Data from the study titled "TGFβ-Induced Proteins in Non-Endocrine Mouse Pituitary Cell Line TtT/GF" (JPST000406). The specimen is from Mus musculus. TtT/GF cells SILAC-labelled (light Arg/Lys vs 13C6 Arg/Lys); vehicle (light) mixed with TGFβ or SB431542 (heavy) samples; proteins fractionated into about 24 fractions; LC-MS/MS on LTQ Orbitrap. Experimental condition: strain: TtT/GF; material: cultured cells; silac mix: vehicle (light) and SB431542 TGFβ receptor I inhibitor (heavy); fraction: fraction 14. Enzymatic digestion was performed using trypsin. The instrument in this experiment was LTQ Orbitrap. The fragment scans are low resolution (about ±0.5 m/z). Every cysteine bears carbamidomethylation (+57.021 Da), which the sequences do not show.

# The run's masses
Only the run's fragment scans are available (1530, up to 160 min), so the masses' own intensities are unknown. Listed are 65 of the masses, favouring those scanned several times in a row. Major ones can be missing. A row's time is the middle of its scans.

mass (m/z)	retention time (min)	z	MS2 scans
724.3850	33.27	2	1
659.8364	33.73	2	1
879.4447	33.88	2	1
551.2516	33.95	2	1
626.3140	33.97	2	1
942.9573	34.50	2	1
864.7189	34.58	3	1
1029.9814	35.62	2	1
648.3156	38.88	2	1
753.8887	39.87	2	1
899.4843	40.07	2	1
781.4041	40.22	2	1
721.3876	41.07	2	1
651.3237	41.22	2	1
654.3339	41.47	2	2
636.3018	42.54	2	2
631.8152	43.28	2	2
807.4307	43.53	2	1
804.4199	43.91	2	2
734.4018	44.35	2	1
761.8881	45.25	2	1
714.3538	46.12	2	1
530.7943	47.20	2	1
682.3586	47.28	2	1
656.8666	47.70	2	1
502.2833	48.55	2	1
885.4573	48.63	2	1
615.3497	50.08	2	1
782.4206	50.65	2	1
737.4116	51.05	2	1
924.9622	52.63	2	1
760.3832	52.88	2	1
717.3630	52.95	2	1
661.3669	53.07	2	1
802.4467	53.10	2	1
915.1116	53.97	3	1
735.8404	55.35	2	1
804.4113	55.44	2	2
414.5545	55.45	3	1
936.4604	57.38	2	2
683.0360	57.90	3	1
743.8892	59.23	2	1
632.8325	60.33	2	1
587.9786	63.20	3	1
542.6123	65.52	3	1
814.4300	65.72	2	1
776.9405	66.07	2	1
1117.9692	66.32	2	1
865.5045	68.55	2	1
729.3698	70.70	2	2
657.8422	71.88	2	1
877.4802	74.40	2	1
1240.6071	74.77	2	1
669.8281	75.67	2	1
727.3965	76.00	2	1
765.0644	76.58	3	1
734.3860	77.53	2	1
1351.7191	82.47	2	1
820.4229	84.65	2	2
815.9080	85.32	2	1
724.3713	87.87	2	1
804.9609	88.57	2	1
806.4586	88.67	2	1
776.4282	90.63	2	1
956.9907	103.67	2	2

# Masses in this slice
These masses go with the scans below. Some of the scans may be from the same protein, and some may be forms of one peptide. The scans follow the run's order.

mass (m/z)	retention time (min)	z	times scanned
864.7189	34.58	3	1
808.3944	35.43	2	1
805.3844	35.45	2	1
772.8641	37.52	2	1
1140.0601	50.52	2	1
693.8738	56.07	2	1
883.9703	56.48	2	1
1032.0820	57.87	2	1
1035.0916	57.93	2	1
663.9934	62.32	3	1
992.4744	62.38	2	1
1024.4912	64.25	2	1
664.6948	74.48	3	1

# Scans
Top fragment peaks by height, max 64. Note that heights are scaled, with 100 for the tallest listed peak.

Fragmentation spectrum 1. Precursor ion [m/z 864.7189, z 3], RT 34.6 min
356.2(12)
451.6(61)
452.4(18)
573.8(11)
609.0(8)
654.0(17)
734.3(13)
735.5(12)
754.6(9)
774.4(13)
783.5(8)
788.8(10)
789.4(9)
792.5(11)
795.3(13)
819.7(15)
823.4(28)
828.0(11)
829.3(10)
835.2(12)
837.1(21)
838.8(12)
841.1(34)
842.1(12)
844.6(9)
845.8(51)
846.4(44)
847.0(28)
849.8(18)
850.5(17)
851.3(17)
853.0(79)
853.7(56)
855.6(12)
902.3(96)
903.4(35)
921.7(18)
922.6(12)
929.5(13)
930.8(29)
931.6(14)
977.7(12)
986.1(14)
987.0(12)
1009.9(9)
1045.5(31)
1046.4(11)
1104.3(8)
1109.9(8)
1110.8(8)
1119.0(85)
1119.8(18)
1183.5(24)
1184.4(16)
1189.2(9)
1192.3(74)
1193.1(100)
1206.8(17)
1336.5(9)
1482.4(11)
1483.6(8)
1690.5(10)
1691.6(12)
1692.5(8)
Identified fragments: {"y(6)": 734.3, "y(8)(2+)": 451.6, "y(10)": 1104.3, "y(12)(2+)": 654.0, "y(15)(2+)": 823.4, "y(18)(2+)": 930.8, "y(20)(2+)": 1045.5, "y(21)(2+)": 1119.0, "y(22)(2+)": 1192.3, "y(23)(3+)": 841.1, "b(3)": 356.2, "b(7)": 789.4, "b(15)(2+)": 788.8, "b(16)(2+)": 845.8, "b(19)(2+)": 1009.9, "b(23)(2+)": 1206.8, "y(19)-H2O(2+)": 986.1, "b(9)-H2O": 929.5, "b(16)-H2O(2+)": 837.1, "y(8) or y(17)(2+)": 902.3}
Likeliest peptide: AHFFTQGSAHSDTTSDPACHAANR(+6.02) (high)
Source protein: Arylsulfatase A (Arsa, P50428)

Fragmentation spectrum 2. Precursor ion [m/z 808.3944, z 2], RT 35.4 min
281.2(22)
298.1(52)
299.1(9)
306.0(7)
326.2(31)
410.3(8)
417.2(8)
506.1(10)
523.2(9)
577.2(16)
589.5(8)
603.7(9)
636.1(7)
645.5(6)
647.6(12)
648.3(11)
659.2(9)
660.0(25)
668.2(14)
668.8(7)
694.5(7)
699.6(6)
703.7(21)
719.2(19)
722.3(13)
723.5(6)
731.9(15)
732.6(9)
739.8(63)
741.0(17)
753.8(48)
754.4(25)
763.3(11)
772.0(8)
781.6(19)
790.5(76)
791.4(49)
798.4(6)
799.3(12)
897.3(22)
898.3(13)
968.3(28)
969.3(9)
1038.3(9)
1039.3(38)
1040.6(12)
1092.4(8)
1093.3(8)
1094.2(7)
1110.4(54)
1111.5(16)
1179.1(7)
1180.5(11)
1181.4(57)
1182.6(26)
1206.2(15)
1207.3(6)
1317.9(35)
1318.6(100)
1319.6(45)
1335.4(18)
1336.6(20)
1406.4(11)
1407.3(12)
Identified fragments: {"y(3)": 281.2, "y(4)": 410.3, "y(5)": 523.2, "y(6)": 636.1, "y(8)": 897.3, "y(9)": 968.3, "y(10)": 1039.3, "y(11)": 1110.4, "y(12)": 1181.4, "y(13)": 1318.6, "y(13)(2+)": 660.0, "y(14)(2+)": 739.8, "b(2)": 298.1, "b(4)": 506.1, "b(5)": 577.2, "b(6)": 648.3, "b(7)": 719.2, "b(11)(2+)": 603.7, "b(12)": 1335.4, "b(12)(2+)": 668.2, "b(13)": 1406.4, "b(13)(2+)": 703.7, "y(11)-H2O": 1092.4, "b(3)-H2O": 417.2, "precursor-H2O(2+)": 799.3, "y(8)+i": 898.3, "y(9)+i": 969.3, "y(11)+i": 1111.5, "y(12)+i": 1182.6, "y(13)+i": 1319.6, "b(13)+i": 1407.3}
Likeliest peptide: HCHAAAATCILEAGK(+6.02) (high)
Source protein: COMM domain-containing protein 3 (Commd3, Q63829)

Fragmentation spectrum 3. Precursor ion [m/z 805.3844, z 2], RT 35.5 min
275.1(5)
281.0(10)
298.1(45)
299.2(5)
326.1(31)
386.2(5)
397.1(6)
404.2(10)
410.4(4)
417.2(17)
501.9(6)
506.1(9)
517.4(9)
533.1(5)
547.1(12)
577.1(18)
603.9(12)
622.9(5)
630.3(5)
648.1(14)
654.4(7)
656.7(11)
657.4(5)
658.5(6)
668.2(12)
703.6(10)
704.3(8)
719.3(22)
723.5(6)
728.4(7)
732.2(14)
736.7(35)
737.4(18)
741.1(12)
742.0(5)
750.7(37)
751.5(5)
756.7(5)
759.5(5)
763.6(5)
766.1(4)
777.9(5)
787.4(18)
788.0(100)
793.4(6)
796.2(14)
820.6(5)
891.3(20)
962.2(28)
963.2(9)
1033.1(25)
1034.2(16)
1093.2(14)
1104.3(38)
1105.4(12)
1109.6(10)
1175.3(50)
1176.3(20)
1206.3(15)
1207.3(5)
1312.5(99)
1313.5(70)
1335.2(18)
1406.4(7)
Against scan 2, this peptide measures about 6.02 Da lighter. The peaks in common include scan 2's b(4), b(5), b(6), b(7), b(12), b(12)(2+), b(13) and b(13)(2+). Moved by the same mass: scan 2's y(3) to 275.1, y(4) to 404.2, y(6) to 630.3, y(8) to 891.3, y(9) to 962.2.
Identified fragments: {"y(3)": 275.1, "y(4)": 404.2, "y(6)": 630.3, "y(8)": 891.3, "y(9)": 962.2, "y(10)": 1033.1, "y(11)": 1104.3, "y(12)": 1175.3, "y(13)": 1312.5, "y(13)(2+)": 656.7, "y(14)(2+)": 736.7, "b(2)": 298.1, "b(4)": 506.1, "b(5)": 577.1, "b(6)": 648.1, "b(7)": 719.3, "b(10)": 1093.2, "b(10)(2+)": 547.1, "b(11)": 1206.3, "b(12)": 1335.2, "b(12)(2+)": 668.2, "b(13)": 1406.4, "b(13)(2+)": 703.6, "b(14)(2+)": 732.2, "y(10)(2+) or y(5)": 517.4, "precursor-H2O(2+)": 796.2, "y(9)+i": 963.2, "y(10)+i": 1034.2, "y(11)+i": 1105.4, "y(12)+i": 1176.3, "b(11)+i": 1207.3, "y(13)+i": 1313.5}
Likeliest peptide: HCHAAAATCILEAGK (high)
Source protein: COMM domain-containing protein 3 (Commd3, Q63829)

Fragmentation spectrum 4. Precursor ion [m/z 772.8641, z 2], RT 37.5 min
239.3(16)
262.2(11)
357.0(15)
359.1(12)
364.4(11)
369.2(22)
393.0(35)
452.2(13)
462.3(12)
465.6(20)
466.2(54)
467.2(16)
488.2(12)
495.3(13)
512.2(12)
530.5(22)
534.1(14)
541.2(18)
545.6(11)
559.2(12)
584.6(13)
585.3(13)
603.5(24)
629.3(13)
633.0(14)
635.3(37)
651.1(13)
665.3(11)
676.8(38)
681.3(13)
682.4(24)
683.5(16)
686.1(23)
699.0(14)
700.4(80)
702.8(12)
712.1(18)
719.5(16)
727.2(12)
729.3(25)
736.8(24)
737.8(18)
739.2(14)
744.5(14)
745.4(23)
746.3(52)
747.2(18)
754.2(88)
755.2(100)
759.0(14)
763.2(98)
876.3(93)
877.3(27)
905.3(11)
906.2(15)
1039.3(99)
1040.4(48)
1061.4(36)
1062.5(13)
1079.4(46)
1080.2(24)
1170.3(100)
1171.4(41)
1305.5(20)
Identified fragments: {"y(3)": 369.2, "y(4)": 466.2, "y(6)": 763.2, "y(7)": 876.3, "y(8)": 1039.3, "y(9)": 1170.3, "y(10)(2+)": 635.3, "y(12)(2+)": 729.3, "b(9)": 1079.4, "b(11)": 1305.5, "b(4)-H2O": 357.0, "b(6)-H2O": 651.1, "b(9)-H2O": 1061.4, "y(4)+i": 467.2, "y(7)+i": 877.3, "y(8)+i": 1040.4, "b(9)-H2O+i": 1062.5, "b(9)+i": 1080.2, "y(9)+i": 1171.4}
Likeliest peptide: SSTVMYICHPESK(+6.02) (high)
Source protein: Endoplasmic reticulum lectin 1 (Erlec1, Q8VEH8)

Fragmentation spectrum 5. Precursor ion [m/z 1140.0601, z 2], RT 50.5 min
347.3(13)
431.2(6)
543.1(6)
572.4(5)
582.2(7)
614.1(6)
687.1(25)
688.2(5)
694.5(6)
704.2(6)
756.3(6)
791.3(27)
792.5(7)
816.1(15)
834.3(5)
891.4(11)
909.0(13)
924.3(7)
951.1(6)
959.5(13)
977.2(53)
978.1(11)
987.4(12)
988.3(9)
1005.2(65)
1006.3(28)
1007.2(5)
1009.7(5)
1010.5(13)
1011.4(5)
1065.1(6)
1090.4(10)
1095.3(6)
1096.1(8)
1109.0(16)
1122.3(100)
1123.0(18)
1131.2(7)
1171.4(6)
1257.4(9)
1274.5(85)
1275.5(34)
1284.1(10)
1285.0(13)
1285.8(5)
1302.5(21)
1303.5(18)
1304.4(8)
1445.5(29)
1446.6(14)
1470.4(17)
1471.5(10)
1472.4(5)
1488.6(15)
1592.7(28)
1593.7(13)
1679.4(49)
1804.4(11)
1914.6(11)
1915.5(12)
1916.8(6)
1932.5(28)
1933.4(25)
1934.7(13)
Identified fragments: {"y(3)": 347.3, "y(6)": 704.2, "y(7)": 791.3, "y(9)": 977.2, "y(10)": 1090.4, "y(12)": 1274.5, "y(14)": 1445.5, "y(15)": 1592.7, "y(16)": 1679.4, "y(17)(2+)": 909.0, "y(18)(2+)": 959.5, "y(19)(2+)": 1009.7, "b(6)": 687.1, "b(7)": 834.3, "b(8)": 891.4, "b(9)": 1005.2, "b(12)": 1302.5, "b(14)": 1488.6, "b(17)": 1804.4, "b(18)": 1932.5, "y(12)-NH3": 1257.4, "b(5)-H2O": 582.2, "b(7)-H2O": 816.1, "b(11)-H2O": 1171.4, "b(14)-H2O": 1470.4, "b(18)-H2O": 1914.6, "b(6)+i": 688.2, "y(9)+i": 978.1, "b(9)+i": 1006.3, "y(12)+i": 1275.5, "b(12)+i": 1303.5, "y(14)+i": 1446.6, "y(15)+i": 1593.7, "b(18)-H2O+i": 1915.5, "b(18)+i": 1933.4}
Likeliest peptide: METTHSFGNPSISVSTQQPPK(+6.02) (high)
Source protein: Lipoma-preferred partner homolog (Lpp, Q8BFW7)

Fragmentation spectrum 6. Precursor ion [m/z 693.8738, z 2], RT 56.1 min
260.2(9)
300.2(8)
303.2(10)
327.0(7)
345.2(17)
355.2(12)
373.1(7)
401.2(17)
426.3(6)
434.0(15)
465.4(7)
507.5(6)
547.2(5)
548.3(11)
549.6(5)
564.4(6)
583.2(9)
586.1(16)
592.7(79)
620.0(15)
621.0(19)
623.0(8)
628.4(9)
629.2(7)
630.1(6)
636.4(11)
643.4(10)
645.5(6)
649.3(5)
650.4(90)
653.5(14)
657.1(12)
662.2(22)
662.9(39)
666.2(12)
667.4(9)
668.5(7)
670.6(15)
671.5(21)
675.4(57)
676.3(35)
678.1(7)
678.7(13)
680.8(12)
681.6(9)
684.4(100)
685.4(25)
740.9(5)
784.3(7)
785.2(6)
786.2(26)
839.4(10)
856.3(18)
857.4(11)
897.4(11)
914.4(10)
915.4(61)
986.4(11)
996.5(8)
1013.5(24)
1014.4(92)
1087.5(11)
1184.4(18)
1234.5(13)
Identified fragments: {"y(2)": 300.2, "y(3)": 401.2, "y(4)": 548.3, "y(6)": 786.2, "y(7)": 915.4, "y(8)": 1014.4, "y(8)(2+)": 507.5, "y(9)(2+)": 564.4, "y(10)": 1184.4, "y(10)(2+)": 592.7, "y(11)(2+)": 643.4, "b(3)": 260.2, "b(4)": 373.1, "b(8)": 839.4, "b(9)": 986.4, "b(10)": 1087.5, "b(11)": 1234.5, "y(7)-H2O": 897.4, "b(4)-H2O": 355.2, "b(6)-H2O": 583.2, "a(4)": 345.2, "precursor-H2O(2+)": 684.4}
Likeliest peptide: TTGIVETHFTFK(+6.02) (high)
Source protein: Guanine nucleotide-binding protein G(i) subunit alpha-3 (Gnai3, Q9DC51) (or a close relative)

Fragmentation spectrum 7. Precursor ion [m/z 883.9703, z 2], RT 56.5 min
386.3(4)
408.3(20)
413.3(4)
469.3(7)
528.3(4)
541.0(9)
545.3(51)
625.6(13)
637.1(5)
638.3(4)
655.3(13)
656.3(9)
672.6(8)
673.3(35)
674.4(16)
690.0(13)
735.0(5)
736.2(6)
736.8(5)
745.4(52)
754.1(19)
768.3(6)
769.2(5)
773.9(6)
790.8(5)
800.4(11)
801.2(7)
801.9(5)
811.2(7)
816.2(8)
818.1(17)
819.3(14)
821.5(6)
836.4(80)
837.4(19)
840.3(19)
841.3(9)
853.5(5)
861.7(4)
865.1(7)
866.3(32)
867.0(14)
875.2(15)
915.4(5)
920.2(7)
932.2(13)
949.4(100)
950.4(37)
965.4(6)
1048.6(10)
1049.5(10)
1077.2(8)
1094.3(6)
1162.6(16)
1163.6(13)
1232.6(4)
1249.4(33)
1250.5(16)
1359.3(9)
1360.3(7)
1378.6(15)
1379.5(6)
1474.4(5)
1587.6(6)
Identified fragments: {"y(3)": 408.3, "y(4)": 545.3, "y(5)": 673.3, "y(6)": 836.4, "y(7)": 949.4, "y(8)": 1048.6, "y(9)": 1162.6, "y(10)": 1249.4, "y(10)(2+)": 625.6, "y(11)": 1378.6, "y(11)(2+)": 690.0, "y(12)(2+)": 754.1, "b(7)": 818.1, "b(9)": 1094.3, "y(4)-NH3": 528.3, "y(5)-H2O": 655.3, "y(10)-NH3": 1232.6, "b(7)-H2O": 800.4, "y(5)+i": 674.4, "y(6)+i": 837.4, "y(7)+i": 950.4, "y(9)+i": 1163.6, "y(10)+i": 1250.5, "y(11)+i": 1379.5}
Likeliest peptide: FLQESNVLYQHNLR(+6.02) (high)
Source protein: Signal transducer and activator of transcription 3 (Stat3, P42227)

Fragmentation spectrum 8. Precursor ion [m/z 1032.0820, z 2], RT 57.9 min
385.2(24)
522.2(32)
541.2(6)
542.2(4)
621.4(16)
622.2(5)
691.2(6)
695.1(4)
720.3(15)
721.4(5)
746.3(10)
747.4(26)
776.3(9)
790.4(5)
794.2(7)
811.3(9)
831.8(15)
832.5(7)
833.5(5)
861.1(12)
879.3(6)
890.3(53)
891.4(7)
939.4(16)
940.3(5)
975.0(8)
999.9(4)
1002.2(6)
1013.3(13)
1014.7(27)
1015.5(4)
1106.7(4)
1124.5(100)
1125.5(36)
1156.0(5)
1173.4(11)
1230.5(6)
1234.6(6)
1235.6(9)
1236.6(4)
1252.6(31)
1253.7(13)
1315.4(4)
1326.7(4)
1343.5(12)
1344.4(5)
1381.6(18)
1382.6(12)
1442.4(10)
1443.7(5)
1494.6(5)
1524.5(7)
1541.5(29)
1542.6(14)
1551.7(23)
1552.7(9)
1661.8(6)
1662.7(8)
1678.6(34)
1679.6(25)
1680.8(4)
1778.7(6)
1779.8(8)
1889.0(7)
Identified fragments: {"y(3)": 385.2, "y(4)": 522.2, "y(5)": 621.4, "y(6)": 720.3, "y(8)": 890.3, "y(10)": 1124.5, "y(11)": 1252.6, "y(12)": 1381.6, "y(12)(2+)": 691.2, "y(13)": 1494.6, "y(14)": 1551.7, "y(14)(2+)": 776.3, "y(16)": 1778.7, "y(18)(2+)": 975.0, "b(8)": 811.3, "b(9)": 939.4, "b(11)": 1173.4, "b(12)": 1230.5, "b(13)": 1343.5, "b(14)": 1442.4, "b(15)": 1541.5, "b(16)": 1678.6, "b(18)": 1889.0, "y(11)-H2O": 1234.6, "y(11)-NH3": 1235.6, "y(15)-NH3": 1662.7, "b(8)-NH3": 794.2, "b(15)-NH3": 1524.5, "a(6)": 541.2, "y(5)+i": 622.2, "y(6)+i": 721.4, "y(8)+i": 891.4, "b(9)+i": 940.3, "y(10)+i": 1125.5, "y(11)-NH3+i": 1236.6, "y(11)+i": 1253.7, "b(13)+i": 1344.4, "y(12)+i": 1382.6, "b(15)+i": 1542.6, "y(14)+i": 1552.7, "y(16)+i": 1779.8}
Likeliest peptide: NAVVQGLEQPHGLVVHPLR (high)
Source protein: Prolow-density lipoprotein receptor-related protein 1 (Lrp1, Q91ZX7)

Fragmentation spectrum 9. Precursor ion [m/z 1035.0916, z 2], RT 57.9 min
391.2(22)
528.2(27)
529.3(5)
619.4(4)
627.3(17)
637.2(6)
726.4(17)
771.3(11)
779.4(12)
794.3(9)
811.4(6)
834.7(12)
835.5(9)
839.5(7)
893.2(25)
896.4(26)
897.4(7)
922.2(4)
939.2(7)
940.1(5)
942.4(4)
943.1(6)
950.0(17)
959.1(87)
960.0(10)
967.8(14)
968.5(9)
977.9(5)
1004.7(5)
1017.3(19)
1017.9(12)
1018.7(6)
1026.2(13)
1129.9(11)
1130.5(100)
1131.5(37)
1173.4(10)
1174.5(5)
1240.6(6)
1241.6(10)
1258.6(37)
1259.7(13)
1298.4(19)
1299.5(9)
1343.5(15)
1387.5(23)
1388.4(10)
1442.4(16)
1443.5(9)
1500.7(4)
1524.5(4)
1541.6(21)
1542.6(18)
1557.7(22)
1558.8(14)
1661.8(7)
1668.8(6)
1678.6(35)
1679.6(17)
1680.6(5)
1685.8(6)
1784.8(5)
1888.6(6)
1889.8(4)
Relative to scan 8, this peptide measures about 6.02 Da heavier. Shared peaks include scan 8's b(8), b(9), b(11), b(13), b(14), b(15) and b(16). Shifted by that mass: scan 8's y(3) to 391.2, y(4) to 528.2, y(5) to 627.3, y(6) to 726.4, y(8) to 896.4.
Identified fragments: {"y(3)": 391.2, "y(4)": 528.2, "y(5)": 627.3, "y(6)": 726.4, "y(7)": 839.5, "y(8)": 896.4, "y(10)": 1130.5, "y(11)": 1258.6, "y(12)": 1387.5, "y(13)": 1500.7, "y(14)": 1557.7, "y(14)(2+)": 779.4, "y(15)": 1685.8, "y(16)": 1784.8, "y(16)(2+)": 893.2, "y(17)(2+)": 942.4, "y(18)(2+)": 977.9, "b(8)": 811.4, "b(9)": 939.2, "b(11)": 1173.4, "b(13)": 1343.5, "b(14)": 1442.4, "b(15)": 1541.6, "b(15)(2+)": 771.3, "b(16)": 1678.6, "y(11)-H2O": 1240.6, "y(11)-NH3": 1241.6, "y(15)-NH3": 1668.8, "b(8)-NH3": 794.3, "b(9)-NH3": 922.2, "b(15)-NH3": 1524.5, "b(16)-NH3": 1661.8, "precursor-H2O(2+)": 1026.2, "y(4)+i": 529.3, "y(8)+i": 897.4, "b(9)+i": 940.1, "y(10)+i": 1131.5, "b(11)+i": 1174.5, "y(11)+i": 1259.7, "y(12)+i": 1388.4, "b(14)+i": 1443.5, "b(15)+i": 1542.6, "y(14)+i": 1558.8, "b(16)+i": 1679.6}
Likeliest peptide: NAVVQGLEQPHGLVVHPLR(+6.02) (high)
Source protein: Prolow-density lipoprotein receptor-related protein 1 (Lrp1, Q91ZX7)

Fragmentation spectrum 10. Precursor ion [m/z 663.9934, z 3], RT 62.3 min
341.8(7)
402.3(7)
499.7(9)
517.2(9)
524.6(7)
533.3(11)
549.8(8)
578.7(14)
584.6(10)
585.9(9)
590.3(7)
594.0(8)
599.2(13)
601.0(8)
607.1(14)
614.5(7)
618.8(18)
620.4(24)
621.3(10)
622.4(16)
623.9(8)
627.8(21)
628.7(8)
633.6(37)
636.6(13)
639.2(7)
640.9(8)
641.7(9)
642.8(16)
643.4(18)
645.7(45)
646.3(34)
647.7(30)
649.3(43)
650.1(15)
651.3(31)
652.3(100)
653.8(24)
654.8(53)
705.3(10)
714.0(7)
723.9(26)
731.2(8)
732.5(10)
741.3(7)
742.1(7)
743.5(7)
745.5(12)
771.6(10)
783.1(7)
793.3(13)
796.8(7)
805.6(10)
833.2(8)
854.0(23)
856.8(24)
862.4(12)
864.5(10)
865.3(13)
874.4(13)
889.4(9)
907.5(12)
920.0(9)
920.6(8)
Identified fragments: {"y(5)": 622.4, "y(7)": 793.3, "y(8)": 907.5, "y(11)(2+)": 643.4, "y(14)(2+)": 865.3, "b(5)": 705.3, "b(9)(2+)": 599.2, "b(10)(2+)": 627.8, "b(12)(2+)": 741.3, "b(13)(2+)": 805.6, "y(13)-H2O(2+)": 783.1, "b(9)-H2O(2+)": 590.3}
Likeliest peptide: LFFHCSQYNGNLQDLK(+6.02) (high)
Source protein: Cold shock domain-containing protein E1 (Csde1, Q91W50)

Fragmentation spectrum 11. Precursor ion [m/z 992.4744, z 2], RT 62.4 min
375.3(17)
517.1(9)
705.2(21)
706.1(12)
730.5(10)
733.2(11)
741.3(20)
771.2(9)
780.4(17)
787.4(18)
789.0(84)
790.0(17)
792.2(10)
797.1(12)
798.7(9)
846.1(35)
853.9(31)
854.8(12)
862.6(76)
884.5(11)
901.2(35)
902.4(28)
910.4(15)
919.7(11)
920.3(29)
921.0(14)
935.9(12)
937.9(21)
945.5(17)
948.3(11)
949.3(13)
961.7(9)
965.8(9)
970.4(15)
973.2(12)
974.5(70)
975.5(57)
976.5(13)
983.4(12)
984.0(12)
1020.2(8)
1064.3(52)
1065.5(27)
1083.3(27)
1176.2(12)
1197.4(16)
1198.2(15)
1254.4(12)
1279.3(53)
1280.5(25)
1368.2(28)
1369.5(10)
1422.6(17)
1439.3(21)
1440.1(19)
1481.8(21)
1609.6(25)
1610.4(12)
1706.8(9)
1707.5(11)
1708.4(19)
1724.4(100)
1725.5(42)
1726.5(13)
Relative to scan 10, this peptide measures about 6.02 Da lighter. The peaks in common include scan 10's b(5) and b(12)(2+). Moved by the same mass: scan 10's y(7) to 787.4, y(8) to 901.2.
Identified fragments: {"y(3)": 375.3, "y(7)": 787.4, "y(8)": 901.2, "y(9)": 1064.3, "y(11)": 1279.3, "y(12)": 1439.3, "y(13)(2+)": 789.0, "y(15)(2+)": 935.9, "b(5)": 705.2, "b(6)": 792.2, "b(7)": 920.3, "b(8)": 1083.3, "b(9)": 1197.4, "b(10)": 1254.4, "b(11)": 1368.2, "b(12)(2+)": 741.3, "b(13)": 1609.6, "b(14)": 1724.4, "b(14)-NH3": 1707.5, "a(4)": 517.1, "y(14)(2+) or b(14)(2+)": 862.6, "precursor-H2O(2+)": 983.4, "b(5)+i": 706.1, "y(11)+i": 1280.5, "y(12)+i": 1440.1, "b(13)+i": 1610.4, "b(14)+i": 1725.5}
Likeliest peptide: LFFHCSQYNGNLQDLK (high)
Source protein: Cold shock domain-containing protein E1 (Csde1, Q91W50)

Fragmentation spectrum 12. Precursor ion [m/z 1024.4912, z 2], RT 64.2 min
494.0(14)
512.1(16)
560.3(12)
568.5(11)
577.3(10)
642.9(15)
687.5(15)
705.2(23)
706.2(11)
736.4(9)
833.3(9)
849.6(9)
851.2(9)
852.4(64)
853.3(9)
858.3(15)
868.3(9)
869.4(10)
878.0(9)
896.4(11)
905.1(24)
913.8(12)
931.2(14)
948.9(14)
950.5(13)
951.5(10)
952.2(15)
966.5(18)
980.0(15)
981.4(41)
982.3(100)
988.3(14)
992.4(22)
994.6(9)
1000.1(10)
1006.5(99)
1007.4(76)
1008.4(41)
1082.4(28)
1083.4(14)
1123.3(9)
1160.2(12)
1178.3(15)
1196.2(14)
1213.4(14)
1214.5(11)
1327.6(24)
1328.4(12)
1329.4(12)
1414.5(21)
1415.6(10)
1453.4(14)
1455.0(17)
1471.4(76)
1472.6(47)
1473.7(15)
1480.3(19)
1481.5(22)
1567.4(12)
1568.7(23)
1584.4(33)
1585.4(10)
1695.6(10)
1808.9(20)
Identified fragments: {"y(6)": 705.2, "y(7)": 852.4, "y(8)": 981.4, "y(9)": 1082.4, "y(10)": 1213.4, "y(11)": 1327.6, "y(12)": 1414.5, "y(13)": 1471.4, "y(13)(2+)": 736.4, "y(14)": 1584.4, "y(15)(2+)": 858.3, "b(5)": 577.3, "b(11)": 1196.2, "b(14)": 1567.4, "b(15)": 1695.6, "b(11)-H2O": 1178.3, "y(6)+i": 706.2, "y(7)+i": 853.3, "y(9)+i": 1083.4, "y(10)+i": 1214.5, "y(11)+i": 1328.4, "y(12)+i": 1415.6, "y(13)+i": 1472.6, "y(14)+i": 1585.4}
Likeliest peptide: FGQMLGSNMTEFHSQISK(+6.02) (high)
Source protein: Cytoplasmic dynein 1 heavy chain 1 (Dync1h1, Q9JHU4)

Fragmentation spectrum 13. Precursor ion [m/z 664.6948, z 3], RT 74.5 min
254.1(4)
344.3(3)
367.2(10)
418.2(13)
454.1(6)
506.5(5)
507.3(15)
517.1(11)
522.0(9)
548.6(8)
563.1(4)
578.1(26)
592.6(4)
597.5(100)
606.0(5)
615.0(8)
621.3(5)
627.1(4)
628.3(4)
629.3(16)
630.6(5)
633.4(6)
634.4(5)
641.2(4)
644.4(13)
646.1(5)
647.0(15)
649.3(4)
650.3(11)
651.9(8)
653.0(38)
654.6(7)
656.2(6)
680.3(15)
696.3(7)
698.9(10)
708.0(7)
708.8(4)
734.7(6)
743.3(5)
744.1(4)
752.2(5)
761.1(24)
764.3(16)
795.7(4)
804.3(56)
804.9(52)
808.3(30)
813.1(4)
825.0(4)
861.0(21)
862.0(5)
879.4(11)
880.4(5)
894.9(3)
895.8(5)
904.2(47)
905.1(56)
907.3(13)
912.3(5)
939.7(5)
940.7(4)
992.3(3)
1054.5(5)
Identified fragments: {"y(2)": 344.3, "y(3)": 507.3, "y(4)": 578.1, "y(5)": 764.3, "y(6)": 879.4, "y(7)": 992.3, "y(10)(2+)": 629.3, "y(11)(2+)": 696.3, "y(12)(2+)": 761.1, "y(13)(2+)": 804.3, "y(14)(2+)": 861.0, "y(15)(2+)": 904.2, "b(12)(2+)": 615.0, "b(13)(2+)": 708.0, "b(14)(2+)": 743.3, "b(15)(2+)": 825.0, "b(4)-H2O": 367.2, "b(11)-H2O(2+)": 548.6, "b(13)-H2O(2+)": 698.9, "y(6)+i": 880.4}
Likeliest peptide: LASLSEK(+6.02)PPAIDWAYYR(+6.02) (high)
Source protein: ATP synthase peripheral stalk subunit d, mitochondrial (Atp5pd, Q9DCX2)

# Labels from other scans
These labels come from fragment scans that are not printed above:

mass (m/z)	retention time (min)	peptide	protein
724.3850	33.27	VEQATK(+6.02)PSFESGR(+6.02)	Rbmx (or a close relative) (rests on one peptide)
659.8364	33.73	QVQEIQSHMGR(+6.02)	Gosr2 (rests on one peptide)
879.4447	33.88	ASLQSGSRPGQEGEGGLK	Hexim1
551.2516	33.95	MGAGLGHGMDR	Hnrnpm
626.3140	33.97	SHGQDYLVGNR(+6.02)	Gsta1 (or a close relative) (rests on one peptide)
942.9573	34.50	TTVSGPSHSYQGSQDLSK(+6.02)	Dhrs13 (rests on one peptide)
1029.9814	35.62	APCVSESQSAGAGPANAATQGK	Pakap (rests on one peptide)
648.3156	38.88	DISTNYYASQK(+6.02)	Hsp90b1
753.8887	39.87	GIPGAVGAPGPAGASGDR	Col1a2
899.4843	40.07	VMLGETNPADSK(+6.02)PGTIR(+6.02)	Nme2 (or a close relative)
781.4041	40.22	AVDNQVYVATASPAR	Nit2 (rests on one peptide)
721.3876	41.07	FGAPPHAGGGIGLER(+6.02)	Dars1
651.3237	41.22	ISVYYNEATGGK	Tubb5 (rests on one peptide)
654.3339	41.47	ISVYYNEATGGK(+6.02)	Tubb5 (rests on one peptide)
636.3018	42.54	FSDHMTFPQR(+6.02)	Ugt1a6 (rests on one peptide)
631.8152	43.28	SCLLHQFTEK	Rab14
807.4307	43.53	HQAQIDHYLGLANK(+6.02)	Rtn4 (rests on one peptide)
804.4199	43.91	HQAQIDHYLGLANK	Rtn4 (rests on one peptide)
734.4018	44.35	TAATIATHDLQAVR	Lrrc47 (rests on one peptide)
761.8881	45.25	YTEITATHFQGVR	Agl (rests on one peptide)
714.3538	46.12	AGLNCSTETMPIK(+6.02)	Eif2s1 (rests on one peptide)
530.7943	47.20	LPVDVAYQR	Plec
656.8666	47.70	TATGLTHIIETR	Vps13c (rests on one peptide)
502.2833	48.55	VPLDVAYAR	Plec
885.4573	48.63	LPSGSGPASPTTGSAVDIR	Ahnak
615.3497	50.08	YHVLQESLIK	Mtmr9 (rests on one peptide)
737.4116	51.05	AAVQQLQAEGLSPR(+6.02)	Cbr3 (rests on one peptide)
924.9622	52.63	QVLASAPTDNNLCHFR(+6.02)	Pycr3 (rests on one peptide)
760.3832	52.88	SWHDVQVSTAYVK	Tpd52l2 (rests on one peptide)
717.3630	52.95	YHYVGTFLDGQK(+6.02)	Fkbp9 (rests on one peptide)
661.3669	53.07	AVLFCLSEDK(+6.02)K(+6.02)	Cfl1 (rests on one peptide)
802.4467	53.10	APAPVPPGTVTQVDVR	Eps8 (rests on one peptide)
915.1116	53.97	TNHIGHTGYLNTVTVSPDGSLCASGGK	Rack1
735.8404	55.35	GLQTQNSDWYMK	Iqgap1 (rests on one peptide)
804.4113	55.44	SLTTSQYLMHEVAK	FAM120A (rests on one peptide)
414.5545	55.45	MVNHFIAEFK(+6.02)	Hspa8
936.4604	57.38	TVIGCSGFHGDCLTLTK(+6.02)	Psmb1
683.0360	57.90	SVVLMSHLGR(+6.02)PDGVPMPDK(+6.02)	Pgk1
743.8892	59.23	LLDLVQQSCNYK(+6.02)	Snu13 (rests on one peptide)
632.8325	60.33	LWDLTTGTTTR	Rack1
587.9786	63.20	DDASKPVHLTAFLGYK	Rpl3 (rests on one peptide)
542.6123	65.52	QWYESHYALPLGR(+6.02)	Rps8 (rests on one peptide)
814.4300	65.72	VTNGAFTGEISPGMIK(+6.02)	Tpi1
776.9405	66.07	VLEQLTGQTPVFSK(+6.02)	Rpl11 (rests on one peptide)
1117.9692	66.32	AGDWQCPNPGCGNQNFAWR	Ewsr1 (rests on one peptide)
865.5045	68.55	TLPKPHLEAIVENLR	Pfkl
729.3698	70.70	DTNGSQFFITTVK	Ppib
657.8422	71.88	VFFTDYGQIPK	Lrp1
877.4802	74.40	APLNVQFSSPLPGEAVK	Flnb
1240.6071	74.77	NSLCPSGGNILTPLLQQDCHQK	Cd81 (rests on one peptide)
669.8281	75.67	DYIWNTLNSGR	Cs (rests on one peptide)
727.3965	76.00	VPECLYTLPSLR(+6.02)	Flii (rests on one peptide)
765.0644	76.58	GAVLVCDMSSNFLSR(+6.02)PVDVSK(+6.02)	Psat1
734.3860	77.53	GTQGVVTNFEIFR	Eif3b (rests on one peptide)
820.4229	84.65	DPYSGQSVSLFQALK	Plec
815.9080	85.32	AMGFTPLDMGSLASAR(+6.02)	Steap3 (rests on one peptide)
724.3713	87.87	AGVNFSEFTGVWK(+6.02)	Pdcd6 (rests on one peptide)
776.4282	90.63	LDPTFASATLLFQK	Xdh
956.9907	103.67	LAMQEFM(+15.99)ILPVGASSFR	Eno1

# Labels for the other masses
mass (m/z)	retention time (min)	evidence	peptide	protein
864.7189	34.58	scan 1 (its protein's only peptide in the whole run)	AHFFTQGSAHSDTTSDPACHAANR(+6.02)	Arsa (rests on one peptide)
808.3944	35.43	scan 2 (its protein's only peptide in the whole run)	HCHAAAATCILEAGK(+6.02)	Commd3 (rests on one peptide)
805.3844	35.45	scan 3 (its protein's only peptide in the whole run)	HCHAAAATCILEAGK	Commd3 (rests on one peptide)
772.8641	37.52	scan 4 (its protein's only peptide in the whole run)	SSTVMYICHPESK(+6.02)	Erlec1 (rests on one peptide)
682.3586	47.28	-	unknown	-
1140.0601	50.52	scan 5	METTHSFGNPSISVSTQQPPK(+6.02)	Lpp
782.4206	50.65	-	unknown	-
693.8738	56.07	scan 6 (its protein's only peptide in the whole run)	TTGIVETHFTFK(+6.02)	Gnai3 (or a close relative) (rests on one peptide)
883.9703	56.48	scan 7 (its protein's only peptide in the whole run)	FLQESNVLYQHNLR(+6.02)	Stat3 (rests on one peptide)
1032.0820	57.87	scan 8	NAVVQGLEQPHGLVVHPLR	Lrp1
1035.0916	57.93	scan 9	NAVVQGLEQPHGLVVHPLR(+6.02)	Lrp1
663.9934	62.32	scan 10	LFFHCSQYNGNLQDLK(+6.02)	Csde1
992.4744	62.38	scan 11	LFFHCSQYNGNLQDLK	Csde1
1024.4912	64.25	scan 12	FGQMLGSNMTEFHSQISK(+6.02)	Dync1h1
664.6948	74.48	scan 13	LASLSEK(+6.02)PPAIDWAYYR(+6.02)	Atp5pd
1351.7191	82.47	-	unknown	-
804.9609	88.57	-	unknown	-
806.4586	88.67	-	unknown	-